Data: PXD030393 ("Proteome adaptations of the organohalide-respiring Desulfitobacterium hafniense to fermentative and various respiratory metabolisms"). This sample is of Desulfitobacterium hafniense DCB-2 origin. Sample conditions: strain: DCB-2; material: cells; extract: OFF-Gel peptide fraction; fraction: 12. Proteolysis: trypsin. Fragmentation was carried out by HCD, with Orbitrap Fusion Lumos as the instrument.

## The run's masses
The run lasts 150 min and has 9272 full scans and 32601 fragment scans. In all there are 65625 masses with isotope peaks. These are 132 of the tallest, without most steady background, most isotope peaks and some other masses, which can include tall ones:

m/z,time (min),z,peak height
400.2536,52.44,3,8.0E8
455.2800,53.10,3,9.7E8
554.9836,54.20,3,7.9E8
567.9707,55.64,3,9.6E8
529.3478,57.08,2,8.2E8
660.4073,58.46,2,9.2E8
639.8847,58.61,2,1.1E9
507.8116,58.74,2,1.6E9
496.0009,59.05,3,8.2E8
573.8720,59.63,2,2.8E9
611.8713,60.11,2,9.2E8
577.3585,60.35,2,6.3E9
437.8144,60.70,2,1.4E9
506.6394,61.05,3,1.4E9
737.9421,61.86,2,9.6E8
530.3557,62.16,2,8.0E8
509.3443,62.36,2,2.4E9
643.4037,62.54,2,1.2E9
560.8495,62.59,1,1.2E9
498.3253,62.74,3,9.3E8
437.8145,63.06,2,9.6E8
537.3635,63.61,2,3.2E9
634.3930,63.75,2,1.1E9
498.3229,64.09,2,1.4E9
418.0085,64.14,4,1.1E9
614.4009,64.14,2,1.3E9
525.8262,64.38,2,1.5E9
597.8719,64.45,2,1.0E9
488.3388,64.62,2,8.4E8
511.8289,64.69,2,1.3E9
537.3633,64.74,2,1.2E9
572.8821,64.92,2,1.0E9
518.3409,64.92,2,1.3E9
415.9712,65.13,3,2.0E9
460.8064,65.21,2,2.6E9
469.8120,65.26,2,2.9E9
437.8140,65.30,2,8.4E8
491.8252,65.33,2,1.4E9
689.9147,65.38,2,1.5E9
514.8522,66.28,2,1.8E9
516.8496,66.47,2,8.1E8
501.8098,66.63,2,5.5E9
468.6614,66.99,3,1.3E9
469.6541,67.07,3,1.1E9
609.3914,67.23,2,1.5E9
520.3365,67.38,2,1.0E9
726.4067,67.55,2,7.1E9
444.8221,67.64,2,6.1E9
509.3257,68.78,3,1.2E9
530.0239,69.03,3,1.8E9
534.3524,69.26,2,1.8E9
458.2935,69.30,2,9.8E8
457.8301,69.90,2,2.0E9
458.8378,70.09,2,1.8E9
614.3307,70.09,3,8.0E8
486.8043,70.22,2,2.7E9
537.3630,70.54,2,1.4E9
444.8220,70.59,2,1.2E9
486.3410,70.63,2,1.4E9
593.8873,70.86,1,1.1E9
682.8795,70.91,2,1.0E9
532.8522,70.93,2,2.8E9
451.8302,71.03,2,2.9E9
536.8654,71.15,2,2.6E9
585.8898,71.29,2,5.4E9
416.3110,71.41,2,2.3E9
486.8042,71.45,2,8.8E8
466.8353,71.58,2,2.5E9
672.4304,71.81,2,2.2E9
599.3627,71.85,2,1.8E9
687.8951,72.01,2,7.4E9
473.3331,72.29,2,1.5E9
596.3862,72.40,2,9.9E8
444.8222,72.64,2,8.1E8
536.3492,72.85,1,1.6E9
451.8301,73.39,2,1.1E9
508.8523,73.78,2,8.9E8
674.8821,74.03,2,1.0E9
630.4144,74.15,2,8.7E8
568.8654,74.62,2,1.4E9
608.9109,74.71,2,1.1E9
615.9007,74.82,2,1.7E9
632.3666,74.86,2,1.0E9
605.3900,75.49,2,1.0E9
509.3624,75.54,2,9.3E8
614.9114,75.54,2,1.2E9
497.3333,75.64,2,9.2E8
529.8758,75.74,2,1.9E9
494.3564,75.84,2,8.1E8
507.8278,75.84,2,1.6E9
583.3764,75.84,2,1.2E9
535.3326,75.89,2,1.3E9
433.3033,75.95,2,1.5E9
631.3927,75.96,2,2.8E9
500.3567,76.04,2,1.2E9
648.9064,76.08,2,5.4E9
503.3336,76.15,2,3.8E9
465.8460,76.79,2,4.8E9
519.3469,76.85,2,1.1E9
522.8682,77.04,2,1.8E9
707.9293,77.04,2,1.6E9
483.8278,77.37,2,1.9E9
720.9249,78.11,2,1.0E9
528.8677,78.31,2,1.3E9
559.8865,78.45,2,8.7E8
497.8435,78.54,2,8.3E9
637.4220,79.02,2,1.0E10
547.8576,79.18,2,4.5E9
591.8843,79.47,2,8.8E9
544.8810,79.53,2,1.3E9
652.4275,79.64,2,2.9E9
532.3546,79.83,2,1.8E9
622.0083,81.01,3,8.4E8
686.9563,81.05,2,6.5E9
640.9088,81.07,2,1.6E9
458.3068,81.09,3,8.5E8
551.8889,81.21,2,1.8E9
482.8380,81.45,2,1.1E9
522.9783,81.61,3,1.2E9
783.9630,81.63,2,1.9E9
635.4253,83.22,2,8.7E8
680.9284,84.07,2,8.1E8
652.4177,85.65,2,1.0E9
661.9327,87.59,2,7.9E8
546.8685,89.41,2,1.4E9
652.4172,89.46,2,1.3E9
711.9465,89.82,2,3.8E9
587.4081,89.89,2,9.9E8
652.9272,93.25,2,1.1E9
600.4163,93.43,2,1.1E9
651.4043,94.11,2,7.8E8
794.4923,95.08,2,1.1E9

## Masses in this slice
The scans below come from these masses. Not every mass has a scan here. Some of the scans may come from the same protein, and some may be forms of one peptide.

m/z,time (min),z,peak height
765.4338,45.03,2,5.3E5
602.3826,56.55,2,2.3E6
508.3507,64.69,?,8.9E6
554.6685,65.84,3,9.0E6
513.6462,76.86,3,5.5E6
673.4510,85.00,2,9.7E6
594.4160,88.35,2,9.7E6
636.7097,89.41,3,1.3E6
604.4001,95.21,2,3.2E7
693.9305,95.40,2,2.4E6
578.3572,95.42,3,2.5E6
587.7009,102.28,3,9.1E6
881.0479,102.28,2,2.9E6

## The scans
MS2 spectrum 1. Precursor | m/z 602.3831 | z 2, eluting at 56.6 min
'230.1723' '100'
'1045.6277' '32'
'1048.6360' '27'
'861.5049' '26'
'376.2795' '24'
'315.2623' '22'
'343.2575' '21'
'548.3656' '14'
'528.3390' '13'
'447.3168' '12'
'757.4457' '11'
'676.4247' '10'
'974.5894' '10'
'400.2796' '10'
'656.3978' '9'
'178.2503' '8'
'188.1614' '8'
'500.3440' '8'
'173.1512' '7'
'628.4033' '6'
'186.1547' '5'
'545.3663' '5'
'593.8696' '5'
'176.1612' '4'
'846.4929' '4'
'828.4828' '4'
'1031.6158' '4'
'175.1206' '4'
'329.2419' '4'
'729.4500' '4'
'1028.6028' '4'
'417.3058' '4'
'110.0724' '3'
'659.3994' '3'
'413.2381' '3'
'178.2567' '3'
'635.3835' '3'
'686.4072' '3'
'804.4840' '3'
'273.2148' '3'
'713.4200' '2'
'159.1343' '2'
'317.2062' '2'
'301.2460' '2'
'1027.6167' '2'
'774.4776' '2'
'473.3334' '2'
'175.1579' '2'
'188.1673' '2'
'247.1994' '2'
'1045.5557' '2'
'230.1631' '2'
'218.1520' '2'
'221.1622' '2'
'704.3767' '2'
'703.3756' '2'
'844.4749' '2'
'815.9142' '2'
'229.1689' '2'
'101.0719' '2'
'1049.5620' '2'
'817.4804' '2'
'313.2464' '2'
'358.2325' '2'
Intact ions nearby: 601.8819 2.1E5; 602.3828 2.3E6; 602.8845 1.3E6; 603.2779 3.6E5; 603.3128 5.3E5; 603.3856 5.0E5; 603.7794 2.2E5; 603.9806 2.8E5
Fragment annotation: 101.0719 immonium Q; 230.1723 tag ion; 315.2623 a1; 343.2575 b1; 376.2795 y1; 400.2796 b2; 447.3168 y2; 500.3440 a3; 528.3390 b3; 548.3656 y3; 593.8696 p-NH3^2; 628.4033 a4; 656.3978 b4; 659.3994 y4-NH3; 676.4247 y4; 729.4500 a5; 757.4457 b5; 804.4840 y5; 828.4828 b6; 844.4749 y6-NH3; 861.5049 y6
Candidate sequences:
* [TMT6plex]-IGQQTAK[TMT6plex] - 99%
Source protein: D-isomer specific 2-hydroxyacid dehydrogenase NAD-binding (Dhaf_2079, B8FRX8)

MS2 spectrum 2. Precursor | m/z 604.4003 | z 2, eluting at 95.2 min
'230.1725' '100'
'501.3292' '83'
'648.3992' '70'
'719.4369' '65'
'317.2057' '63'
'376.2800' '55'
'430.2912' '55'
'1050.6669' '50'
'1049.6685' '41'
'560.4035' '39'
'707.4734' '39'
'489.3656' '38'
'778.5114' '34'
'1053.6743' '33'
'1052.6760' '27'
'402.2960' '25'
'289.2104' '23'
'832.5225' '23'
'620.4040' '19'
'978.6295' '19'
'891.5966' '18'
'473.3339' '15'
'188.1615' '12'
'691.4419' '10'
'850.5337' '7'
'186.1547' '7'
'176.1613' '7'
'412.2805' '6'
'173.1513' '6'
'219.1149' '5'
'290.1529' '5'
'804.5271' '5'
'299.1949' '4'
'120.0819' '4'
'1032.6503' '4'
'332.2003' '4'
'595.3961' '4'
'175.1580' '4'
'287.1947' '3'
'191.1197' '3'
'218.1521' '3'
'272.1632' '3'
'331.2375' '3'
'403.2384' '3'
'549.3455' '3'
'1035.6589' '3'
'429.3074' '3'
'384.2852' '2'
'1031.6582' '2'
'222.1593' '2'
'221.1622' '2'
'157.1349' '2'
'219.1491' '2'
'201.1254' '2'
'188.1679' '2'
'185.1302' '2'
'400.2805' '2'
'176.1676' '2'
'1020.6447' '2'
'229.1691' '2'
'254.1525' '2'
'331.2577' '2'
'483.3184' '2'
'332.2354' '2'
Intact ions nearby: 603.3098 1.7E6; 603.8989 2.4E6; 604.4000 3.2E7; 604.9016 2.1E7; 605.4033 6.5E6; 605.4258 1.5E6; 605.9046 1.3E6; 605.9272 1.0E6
Fragment annotation: 120.0819 immonium F; 157.1349 internal LA-CO; 185.1302 internal LA; 191.1197 internal AF-CO; 219.1149 internal AF; 230.1725 tag ion; 289.2104 a1; 290.1529 internal AFA; 317.2057 b1; 332.2003 internal LAF; 376.2800 y1; 402.2960 a2; 403.2384 internal LAFA; 412.2805 b2-H2O; 430.2912 b2; 473.3339 a3; 483.3184 b3-H2O; 489.3656 y2; 501.3292 b3; 560.4035 y3; 595.3961 p-H2O^2; 620.4040 a4; 648.3992 b4; 691.4419 a5; 707.4734 y4; 719.4369 b5; 778.5114 y5; 804.5271 a6; 832.5225 b6; 891.5966 y6
Candidate sequences:
* [TMT6plex]-SLAFALK[TMT6plex] - 99%
Source protein: Phenylalanine--tRNA ligase beta subunit (pheT, B8G0L9)

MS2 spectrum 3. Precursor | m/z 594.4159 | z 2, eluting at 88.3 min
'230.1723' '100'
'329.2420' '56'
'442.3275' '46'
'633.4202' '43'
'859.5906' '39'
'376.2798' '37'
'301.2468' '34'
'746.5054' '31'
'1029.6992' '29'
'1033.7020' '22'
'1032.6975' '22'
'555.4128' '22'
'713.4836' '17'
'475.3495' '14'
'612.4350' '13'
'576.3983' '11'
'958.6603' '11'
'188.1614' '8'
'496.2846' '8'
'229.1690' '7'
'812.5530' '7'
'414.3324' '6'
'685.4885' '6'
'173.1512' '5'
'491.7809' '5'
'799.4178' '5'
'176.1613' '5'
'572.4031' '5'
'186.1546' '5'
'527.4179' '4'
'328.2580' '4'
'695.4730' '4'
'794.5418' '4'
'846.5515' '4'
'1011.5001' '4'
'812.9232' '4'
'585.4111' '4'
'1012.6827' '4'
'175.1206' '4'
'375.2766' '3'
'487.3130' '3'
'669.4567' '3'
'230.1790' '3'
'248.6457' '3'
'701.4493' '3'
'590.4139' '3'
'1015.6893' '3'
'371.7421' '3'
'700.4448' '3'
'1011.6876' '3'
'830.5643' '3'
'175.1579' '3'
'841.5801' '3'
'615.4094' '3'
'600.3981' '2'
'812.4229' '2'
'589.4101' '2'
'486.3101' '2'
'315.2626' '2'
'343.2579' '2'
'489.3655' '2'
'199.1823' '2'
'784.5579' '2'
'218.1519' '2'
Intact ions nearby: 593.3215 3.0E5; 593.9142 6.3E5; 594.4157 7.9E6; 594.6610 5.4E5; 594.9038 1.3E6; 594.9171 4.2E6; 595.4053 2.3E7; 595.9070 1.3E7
Fragment annotation: 230.1723 tag ion; 301.2468 a1; 329.2420 b1; 376.2798 y1; 414.3324 a2; 442.3275 b2; 475.3495 y2; 527.4179 a3; 555.4128 b3; 576.3983 y3; 585.4111 p-H2O^2; 612.4350 b4; 615.4094 y4-H2O; 633.4202 y4; 685.4885 a5; 695.4730 b5-H2O; 713.4836 b5; 746.5054 y5; 784.5579 a6; 794.5418 b6-H2O; 812.5530 b6; 841.5801 y6-H2O; 859.5906 y6
Candidate sequences:
* [TMT6plex]-VLIGTVK[TMT6plex] - 70%
* [TMT6plex]-VLLGTVK[TMT6plex] - 20%
Source protein: Cobalamin B12-binding domain protein (Dhaf_2641, B8FW55)

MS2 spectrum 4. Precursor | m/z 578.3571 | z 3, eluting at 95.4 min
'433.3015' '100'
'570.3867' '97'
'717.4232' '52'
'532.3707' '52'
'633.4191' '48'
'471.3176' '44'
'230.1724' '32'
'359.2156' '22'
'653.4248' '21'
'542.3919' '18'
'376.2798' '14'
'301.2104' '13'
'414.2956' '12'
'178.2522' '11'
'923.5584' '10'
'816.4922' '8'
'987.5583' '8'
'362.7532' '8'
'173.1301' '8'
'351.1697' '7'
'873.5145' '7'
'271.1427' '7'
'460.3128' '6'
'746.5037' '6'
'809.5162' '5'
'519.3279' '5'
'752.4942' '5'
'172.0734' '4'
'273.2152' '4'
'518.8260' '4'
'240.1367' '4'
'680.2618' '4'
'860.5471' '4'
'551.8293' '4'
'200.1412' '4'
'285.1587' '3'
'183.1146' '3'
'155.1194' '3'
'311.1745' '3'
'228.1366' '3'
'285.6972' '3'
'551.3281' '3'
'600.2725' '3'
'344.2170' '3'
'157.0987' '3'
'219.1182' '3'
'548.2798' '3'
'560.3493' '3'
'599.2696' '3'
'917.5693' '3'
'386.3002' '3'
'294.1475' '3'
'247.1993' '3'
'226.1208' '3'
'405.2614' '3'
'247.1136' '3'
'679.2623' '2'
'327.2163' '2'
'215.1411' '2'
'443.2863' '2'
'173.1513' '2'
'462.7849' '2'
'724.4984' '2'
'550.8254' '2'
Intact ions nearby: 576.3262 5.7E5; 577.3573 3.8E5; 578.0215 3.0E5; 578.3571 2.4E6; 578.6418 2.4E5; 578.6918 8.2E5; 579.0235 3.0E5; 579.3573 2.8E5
Fragment annotation: 157.0987 internal GV; 172.0734 internal GN; 200.1412 internal NL-CO; 215.1411 internal LT; 219.1182 internal VM[Oxidation]-CO; 228.1366 internal NL; 230.1724 tag ion; 247.1136 internal VM[Oxidation]; 271.1427 internal VGN; 273.2152 a1; 285.1587 internal GNL; 301.2104 b1; 376.2798 y1; 386.3002 a2; 414.2956 b2; 433.3015 y2; 471.3176 b3; 532.3707 y3; 542.3919 a4; 570.3867 b4; 633.4191 y4; 653.4248 b5-CH4SO; 717.4232 b5; 746.5037 y5; 752.4942 b6-CH4SO; 809.5162 b7-CH4SO; 816.4922 b6; 860.5471 y6; 873.5145 b7; 917.5693 y7; 923.5584 b8-CH4SO; 987.5583 b8
Candidate sequences:
* [TMT6plex]-ALGVM[Oxidation]VGNLTVGK[TMT6plex] - 99%
Source protein: Formiminotransferase-cyclodeaminase (Dhaf_0556, B8FUX7)

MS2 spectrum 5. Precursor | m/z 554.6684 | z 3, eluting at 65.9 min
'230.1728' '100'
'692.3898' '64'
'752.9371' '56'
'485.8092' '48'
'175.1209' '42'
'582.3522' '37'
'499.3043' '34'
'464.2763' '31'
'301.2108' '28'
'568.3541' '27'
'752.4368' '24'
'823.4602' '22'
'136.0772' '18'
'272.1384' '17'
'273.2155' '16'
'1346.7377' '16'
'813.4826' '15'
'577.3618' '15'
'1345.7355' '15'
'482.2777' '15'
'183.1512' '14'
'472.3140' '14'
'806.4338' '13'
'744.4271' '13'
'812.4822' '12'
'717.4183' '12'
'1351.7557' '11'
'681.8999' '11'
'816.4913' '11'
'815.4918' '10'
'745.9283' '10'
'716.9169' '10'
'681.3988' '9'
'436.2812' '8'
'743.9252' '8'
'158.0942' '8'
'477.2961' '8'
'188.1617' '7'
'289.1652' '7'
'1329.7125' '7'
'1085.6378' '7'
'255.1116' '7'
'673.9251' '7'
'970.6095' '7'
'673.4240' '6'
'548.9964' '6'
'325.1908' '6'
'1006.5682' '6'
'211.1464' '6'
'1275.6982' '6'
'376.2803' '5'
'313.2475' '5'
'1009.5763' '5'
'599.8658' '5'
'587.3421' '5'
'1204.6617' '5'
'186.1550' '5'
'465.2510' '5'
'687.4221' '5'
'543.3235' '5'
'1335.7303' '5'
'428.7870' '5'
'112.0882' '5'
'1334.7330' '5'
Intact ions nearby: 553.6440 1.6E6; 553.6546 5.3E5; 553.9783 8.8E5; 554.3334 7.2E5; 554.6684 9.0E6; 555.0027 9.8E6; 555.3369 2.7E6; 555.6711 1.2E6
Fragment annotation: 112.0882 immonium R-NH3; 136.0772 immonium Y; 158.0942 y1-NH3; 175.1209 y1; 183.1512 internal PI-CO; 211.1464 internal PI; 230.1728 tag ion; 272.1384 y2-NH3; 273.2155 a1; 289.1652 y2; 301.2108 b1; 325.1908 internal PIN; 428.7870 y5^2; 436.2812 a2; 464.2763 b2; 472.3140 internal NK[TMT6plex]; 477.2961 y6-NH3^2; 482.2777 y4-NH3; 485.8092 y6^2; 499.3043 y4; 543.3235 y7^2; 548.9964 p-NH3^3; 577.3618 b3; 582.3522 b6^2; 587.3421 internal DNK[TMT6plex]; 599.8658 y8^2; 681.3988 y9^2; 681.8999 y9^2 iso1; 687.4221 b8^2; 692.3898 b4; 806.4338 b5; 970.6095 y6; 1085.6378 y7
Candidate sequences:
* [TMT6plex]-AYLDNK[TMT6plex]PINR - 99%
Source protein: D-isomer specific 2-hydroxyacid dehydrogenase NAD-binding (Dhaf_2079, B8FRX8)

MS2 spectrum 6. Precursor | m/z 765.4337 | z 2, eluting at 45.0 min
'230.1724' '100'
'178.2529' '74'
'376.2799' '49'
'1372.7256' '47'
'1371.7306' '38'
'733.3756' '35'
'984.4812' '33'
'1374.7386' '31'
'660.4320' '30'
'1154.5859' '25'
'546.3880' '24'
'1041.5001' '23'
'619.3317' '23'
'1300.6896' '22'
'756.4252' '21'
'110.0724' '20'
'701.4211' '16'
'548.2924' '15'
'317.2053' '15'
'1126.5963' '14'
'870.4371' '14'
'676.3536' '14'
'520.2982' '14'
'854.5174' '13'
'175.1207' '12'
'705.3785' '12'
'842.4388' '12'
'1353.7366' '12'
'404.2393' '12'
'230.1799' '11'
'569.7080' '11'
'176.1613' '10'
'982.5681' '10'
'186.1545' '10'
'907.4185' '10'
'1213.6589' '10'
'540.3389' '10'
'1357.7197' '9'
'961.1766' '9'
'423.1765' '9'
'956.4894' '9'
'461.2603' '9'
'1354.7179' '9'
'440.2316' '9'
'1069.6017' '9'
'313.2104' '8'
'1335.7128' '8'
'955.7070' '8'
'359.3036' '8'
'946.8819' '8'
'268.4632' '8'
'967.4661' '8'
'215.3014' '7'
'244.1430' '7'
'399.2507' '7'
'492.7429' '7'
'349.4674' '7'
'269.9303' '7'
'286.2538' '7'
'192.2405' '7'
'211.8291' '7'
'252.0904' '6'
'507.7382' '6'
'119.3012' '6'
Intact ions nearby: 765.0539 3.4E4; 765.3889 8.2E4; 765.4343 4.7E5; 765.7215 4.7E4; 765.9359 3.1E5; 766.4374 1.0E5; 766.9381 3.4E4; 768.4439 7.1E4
Fragment annotation: 110.0724 immonium H; 230.1724 tag ion; 317.2053 b1; 376.2799 y1; 404.2393 b2; 461.2603 b3; 492.7429 b9^2; 520.2982 a4; 546.3880 y3; 548.2924 b4; 619.3317 b5; 660.4320 y4; 676.3536 b6; 705.3785 a7; 733.3756 b7; 756.4252 p-H2O^2; 842.4388 a8; 854.5174 y6; 870.4371 b8; 956.4894 a9; 982.5681 y8; 984.4812 b9; 1041.5001 b10; 1069.6017 y9; 1126.5963 a11; 1154.5859 b11; 1213.6589 y11
Candidate sequences:
* [TMT6plex]-SSGSAGGHNGIK[TMT6plex] - 99%
Source protein: Peptidyl-tRNA hydrolase (pth, B8FZA5)

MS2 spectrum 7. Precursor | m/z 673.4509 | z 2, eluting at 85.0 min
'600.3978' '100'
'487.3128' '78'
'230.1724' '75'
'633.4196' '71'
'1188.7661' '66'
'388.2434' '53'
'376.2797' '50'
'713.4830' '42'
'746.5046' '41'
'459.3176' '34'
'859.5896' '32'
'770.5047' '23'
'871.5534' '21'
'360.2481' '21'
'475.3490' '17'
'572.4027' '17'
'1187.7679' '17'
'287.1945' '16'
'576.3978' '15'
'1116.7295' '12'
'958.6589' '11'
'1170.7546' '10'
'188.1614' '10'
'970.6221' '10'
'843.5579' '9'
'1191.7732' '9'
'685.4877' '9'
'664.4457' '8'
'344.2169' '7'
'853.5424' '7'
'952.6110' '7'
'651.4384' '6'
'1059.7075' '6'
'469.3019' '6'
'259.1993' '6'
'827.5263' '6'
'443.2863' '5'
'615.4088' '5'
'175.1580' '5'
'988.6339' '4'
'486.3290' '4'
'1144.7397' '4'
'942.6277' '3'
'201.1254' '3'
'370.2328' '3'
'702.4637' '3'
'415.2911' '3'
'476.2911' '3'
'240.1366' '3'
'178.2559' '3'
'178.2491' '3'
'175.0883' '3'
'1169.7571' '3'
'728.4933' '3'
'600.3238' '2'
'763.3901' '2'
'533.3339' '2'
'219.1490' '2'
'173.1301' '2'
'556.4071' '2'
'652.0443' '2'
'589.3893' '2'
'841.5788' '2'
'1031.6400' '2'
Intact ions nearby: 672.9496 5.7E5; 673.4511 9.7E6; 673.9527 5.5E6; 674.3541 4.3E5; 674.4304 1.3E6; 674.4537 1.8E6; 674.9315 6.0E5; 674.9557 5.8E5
Fragment annotation: 173.1301 internal TV-CO; 201.1254 internal TV; 230.1724 tag ion; 259.1993 a1; 287.1945 b1; 360.2481 a2; 370.2328 b2-H2O; 376.2797 y1; 388.2434 b2; 459.3176 a3; 469.3019 b3-H2O; 475.3490 y2; 487.3128 b3; 572.4027 a4; 576.3978 y3; 600.3978 b4; 615.4088 y4-H2O; 633.4196 y4; 664.4457 p-H2O^2; 685.4877 a5; 713.4830 b5; 728.4933 y5-H2O; 746.5046 y5; 770.5047 b6; 841.5788 y6-H2O; 843.5579 a7; 853.5424 b7-H2O; 859.5896 y6; 871.5534 b7; 942.6277 a8; 952.6110 b8-H2O; 958.6589 y7; 970.6221 b8; 1059.7075 y8
Candidate sequences:
* [TMT6plex]-GTVLIGTVK[TMT6plex] - 99%
Source protein: Cobalamin B12-binding domain protein (Dhaf_2641, B8FW55)

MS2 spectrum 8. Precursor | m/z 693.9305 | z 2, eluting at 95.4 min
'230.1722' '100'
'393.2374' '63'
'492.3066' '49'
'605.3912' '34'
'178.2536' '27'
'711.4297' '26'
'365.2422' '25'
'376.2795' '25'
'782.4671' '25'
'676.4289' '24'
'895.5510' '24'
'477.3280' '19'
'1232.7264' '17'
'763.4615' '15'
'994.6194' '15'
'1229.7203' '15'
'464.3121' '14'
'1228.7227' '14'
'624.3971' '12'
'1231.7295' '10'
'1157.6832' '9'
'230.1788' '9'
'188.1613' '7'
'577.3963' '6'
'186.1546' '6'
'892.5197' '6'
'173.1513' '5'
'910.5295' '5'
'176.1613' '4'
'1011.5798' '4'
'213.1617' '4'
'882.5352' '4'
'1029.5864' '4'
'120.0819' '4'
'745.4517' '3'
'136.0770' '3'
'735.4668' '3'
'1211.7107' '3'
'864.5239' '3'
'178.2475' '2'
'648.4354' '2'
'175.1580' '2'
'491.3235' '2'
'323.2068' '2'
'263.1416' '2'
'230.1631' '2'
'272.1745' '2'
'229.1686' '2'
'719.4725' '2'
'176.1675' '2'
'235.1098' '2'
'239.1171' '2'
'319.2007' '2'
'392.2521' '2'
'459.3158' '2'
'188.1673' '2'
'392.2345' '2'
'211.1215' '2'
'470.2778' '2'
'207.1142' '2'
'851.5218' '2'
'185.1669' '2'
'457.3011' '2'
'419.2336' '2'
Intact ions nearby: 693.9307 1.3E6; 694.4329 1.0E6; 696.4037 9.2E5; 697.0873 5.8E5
Fragment annotation: 120.0819 immonium F; 136.0770 immonium Y; 185.1669 internal VL-CO; 207.1142 internal SF-CO; 213.1617 internal VL; 230.1722 tag ion; 235.1098 internal SF; 365.2422 a1; 376.2795 y1; 393.2374 b1; 419.2336 internal LASF; 459.3158 y2-H2O; 464.3121 a2; 477.3280 y2; 492.3066 b2; 577.3963 a3; 605.3912 b3; 624.3971 y3; 648.4354 a4; 676.4289 b4; 711.4297 y4; 735.4668 a5; 745.4517 b5-H2O; 763.4615 b5; 782.4671 y5; 882.5352 a6; 892.5197 b6-H2O; 895.5510 y6; 910.5295 b6; 994.6194 y7; 1011.5798 b7
Candidate sequences:
* [TMT6plex]-YVLASFTK[TMT6plex] - 99%
Source protein: Peptidyl-tRNA hydrolase (pth, B8FZA5)

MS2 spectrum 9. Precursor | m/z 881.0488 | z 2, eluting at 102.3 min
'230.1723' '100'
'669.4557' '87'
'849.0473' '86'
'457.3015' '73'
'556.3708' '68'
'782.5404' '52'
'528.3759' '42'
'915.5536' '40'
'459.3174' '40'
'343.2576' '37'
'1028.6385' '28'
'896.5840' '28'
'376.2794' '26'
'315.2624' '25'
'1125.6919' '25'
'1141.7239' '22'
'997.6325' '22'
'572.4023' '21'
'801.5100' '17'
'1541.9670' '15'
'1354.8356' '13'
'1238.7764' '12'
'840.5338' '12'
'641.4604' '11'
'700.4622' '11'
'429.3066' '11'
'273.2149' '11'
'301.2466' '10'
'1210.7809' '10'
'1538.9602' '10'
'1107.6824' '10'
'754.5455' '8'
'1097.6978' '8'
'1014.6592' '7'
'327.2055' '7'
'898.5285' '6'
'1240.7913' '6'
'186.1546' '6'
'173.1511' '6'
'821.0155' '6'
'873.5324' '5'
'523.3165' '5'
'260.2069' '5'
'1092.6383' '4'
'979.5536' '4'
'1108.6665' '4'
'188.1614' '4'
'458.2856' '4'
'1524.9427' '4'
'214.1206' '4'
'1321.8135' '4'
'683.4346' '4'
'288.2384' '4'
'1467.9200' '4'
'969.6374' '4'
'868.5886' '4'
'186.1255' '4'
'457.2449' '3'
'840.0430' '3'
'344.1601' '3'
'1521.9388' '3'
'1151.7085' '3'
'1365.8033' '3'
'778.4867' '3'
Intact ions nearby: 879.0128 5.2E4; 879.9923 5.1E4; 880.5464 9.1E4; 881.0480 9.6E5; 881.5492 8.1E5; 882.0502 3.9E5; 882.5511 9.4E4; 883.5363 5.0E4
Fragment annotation: 186.1255 internal NV-CO; 214.1206 internal NV; 230.1723 tag ion; 315.2624 a1; 327.2055 internal NVL; 343.2576 b1; 344.1601 internal NTQ; 376.2794 y1; 429.3066 a2; 457.2449 internal INTQ; 457.3015 b2; 459.3174 y2-CH4SO; 523.3165 y2; 528.3759 a3; 556.3708 b3; 572.4023 y3-CH4SO; 641.4604 a4; 669.4557 b4; 700.4622 y4-CH4SO; 754.5455 a5; 782.5404 b5; 801.5100 y5-CH4SO; 849.0473 p-CH4SO^2; 868.5886 a6; 896.5840 b6; 915.5536 y6-CH4SO; 969.6374 a7; 979.5536 y6; 997.6325 b7; 1028.6385 y7-CH4SO; 1092.6383 y7; 1097.6978 a8; 1107.6824 b8-H2O; 1108.6665 b8-NH3; 1125.6919 b8; 1141.7239 y8-CH4SO; 1210.7809 a9; 1238.7764 b9; 1240.7913 y9-CH4SO; 1321.8135 b10-CH4SO; 1354.8356 y10-CH4SO
Candidate sequences:
* [TMT6plex]-LNVLINTQIM[Oxidation]K[TMT6plex] - 99%
Source protein: Formiminotransferase-cyclodeaminase (Dhaf_0556, B8FUX7)

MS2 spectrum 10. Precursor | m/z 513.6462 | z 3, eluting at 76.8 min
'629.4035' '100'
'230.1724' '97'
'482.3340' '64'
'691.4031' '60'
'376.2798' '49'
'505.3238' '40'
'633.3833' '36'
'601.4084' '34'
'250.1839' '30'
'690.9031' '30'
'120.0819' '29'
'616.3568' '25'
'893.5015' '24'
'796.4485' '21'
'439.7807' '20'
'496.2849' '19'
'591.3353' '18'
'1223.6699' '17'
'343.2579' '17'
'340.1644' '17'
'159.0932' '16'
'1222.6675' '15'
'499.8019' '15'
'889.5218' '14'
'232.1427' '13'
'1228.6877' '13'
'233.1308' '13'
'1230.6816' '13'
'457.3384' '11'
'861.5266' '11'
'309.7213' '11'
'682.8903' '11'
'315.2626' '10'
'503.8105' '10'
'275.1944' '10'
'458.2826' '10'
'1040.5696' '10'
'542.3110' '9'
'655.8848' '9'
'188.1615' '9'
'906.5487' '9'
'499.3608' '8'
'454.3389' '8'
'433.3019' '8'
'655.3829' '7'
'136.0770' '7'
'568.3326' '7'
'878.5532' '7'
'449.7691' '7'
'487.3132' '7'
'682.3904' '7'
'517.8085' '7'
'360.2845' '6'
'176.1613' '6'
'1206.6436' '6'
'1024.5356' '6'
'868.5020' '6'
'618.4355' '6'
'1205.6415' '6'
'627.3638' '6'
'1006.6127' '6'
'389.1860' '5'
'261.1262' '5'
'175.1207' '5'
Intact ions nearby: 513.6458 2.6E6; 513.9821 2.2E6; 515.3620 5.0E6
Fragment annotation: 120.0819 immonium F; 136.0770 immonium Y; 230.1724 tag ion; 233.1308 internal PY-CO; 250.1839 b2^2; 261.1262 internal PY; 315.2626 a1; 343.2579 b1; 376.2798 y1; 389.1860 internal PYQ; 482.3340 b2-NH3; 487.3132 y2-H2O; 499.3608 b2; 505.3238 y2; 517.8085 b6^2; 616.3568 y3-NH3; 618.4355 a3; 629.4035 b3-NH3; 633.3833 y3; 796.4485 y4; 878.5532 a5; 889.5218 b5-NH3; 893.5015 y5; 906.5487 b5; 1040.5696 y6
Candidate sequences:
* [TMT6plex]-LRFPYQEK[TMT6plex] - 99%
Source protein: Phenylalanine--tRNA ligase beta subunit (pheT, B8G0L9)

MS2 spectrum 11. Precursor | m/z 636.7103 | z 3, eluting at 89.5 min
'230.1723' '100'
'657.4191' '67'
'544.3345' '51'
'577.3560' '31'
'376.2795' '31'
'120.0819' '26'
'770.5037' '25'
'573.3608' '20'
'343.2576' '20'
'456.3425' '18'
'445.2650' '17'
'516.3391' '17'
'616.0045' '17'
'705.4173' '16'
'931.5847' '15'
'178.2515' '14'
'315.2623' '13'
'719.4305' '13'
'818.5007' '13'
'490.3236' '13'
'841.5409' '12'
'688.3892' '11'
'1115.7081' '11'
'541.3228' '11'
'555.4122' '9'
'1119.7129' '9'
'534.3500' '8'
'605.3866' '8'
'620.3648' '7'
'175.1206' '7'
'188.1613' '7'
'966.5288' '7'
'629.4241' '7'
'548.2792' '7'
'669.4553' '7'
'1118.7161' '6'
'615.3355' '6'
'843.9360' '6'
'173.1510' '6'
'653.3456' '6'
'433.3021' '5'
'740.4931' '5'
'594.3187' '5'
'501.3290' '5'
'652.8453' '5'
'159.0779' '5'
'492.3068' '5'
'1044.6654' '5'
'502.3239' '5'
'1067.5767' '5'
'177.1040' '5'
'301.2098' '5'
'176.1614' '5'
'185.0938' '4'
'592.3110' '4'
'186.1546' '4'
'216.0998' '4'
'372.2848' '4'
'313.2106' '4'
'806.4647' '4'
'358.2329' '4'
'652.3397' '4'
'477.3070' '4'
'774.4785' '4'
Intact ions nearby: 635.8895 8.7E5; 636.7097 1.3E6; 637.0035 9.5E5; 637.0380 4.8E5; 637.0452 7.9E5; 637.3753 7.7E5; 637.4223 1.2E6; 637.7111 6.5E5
Fragment annotation: 120.0819 immonium F; 216.0998 internal TGG; 230.1723 tag ion; 301.2098 b1; 358.2329 b2; 376.2795 y1; 445.2650 b3; 490.3236 y2; 516.3391 a4; 544.3345 b4; 577.3560 y3; 629.4241 a5; 657.4191 b5; 688.3892 y4-NH3; 705.4173 y4; 770.5037 b6; 841.5409 b7; 966.5288 y7; 1067.5767 y8
Candidate sequences:
* [TMT6plex]-AGSVILATGGFQSNK[TMT6plex] - 99%
Source protein: Fumarate reductase/succinate dehydrogenase flavoprotein domain protein (Dhaf_0232, B8G0N1)
Further peaks fit a co-eluting peptide: [TMT6plex]-ILVNATGK[TMT6plex] (2+), giving 433.3021 y2; 456.3425 b2; 534.3500 y3; 555.4122 b3; 605.3866 y4; 669.4553 b4; 719.4305 y5; 740.4931 b5; 818.5007 y6; 931.5847 y7

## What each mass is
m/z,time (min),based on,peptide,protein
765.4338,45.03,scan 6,[TMT6plex]-SSGSAGGHNGIK[TMT6plex],pth
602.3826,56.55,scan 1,[TMT6plex]-IGQQTAK[TMT6plex],D-isomer specific 2-hydroxyacid dehydrogenase NAD-binding (B8FRX8)
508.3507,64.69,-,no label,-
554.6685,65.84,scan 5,[TMT6plex]-AYLDNK[TMT6plex]PINR,D-isomer specific 2-hydroxyacid dehydrogenase NAD-binding (B8FRX8)
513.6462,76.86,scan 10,[TMT6plex]-LRFPYQEK[TMT6plex],pheT
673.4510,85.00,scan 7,[TMT6plex]-GTVLIGTVK[TMT6plex],Cobalamin B12-binding domain protein (B8FW55)
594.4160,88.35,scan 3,[TMT6plex]-VLIGTVK[TMT6plex] (I or L uncertain),Cobalamin B12-binding domain protein (B8FW55)
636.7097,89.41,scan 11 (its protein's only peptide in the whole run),[TMT6plex]-AGSVILATGGFQSNK[TMT6plex],Fumarate reductase/succinate dehydrogenase flavoprotein domain protein (B8G0N1) (rests on one peptide)
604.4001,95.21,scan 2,[TMT6plex]-SLAFALK[TMT6plex],pheT
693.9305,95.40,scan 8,[TMT6plex]-YVLASFTK[TMT6plex],pth
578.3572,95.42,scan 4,[TMT6plex]-ALGVM[Oxidation]VGNLTVGK[TMT6plex],Formiminotransferase-cyclodeaminase (B8FUX7)
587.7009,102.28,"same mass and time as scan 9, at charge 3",[TMT6plex]-LNVLINTQIM[Oxidation]K[TMT6plex],Formiminotransferase-cyclodeaminase (B8FUX7)
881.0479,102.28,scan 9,[TMT6plex]-LNVLINTQIM[Oxidation]K[TMT6plex],Formiminotransferase-cyclodeaminase (B8FUX7)

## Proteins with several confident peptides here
- Scans 1 and 5: 2 peptides of D-isomer specific 2-hydroxyacid dehydrogenase NAD-binding (Dhaf_2079, B8FRX8). These scans cover residues 158-164 and 306-315 of its 319 residues.
- Scans 2 and 10: 2 peptides of Phenylalanine--tRNA ligase beta subunit (pheT, B8G0L9). These scans cover residues 439-446 and 761-767 of its 801 residues.
- Scans 3 and 7: 2 peptides of Cobalamin B12-binding domain protein (Dhaf_2641, B8FW55). These scans cover residues 89-97 of its 210 residues.
- Scans 4 and 9: 2 peptides of Formiminotransferase-cyclodeaminase (Dhaf_0556, B8FUX7). These scans cover residues 35-47 and 162-172 of its 212 residues.
- Scans 6 and 8: 2 peptides of Peptidyl-tRNA hydrolase (pth, B8FZA5). These scans cover residues 103-114 and 144-151 of its 185 residues.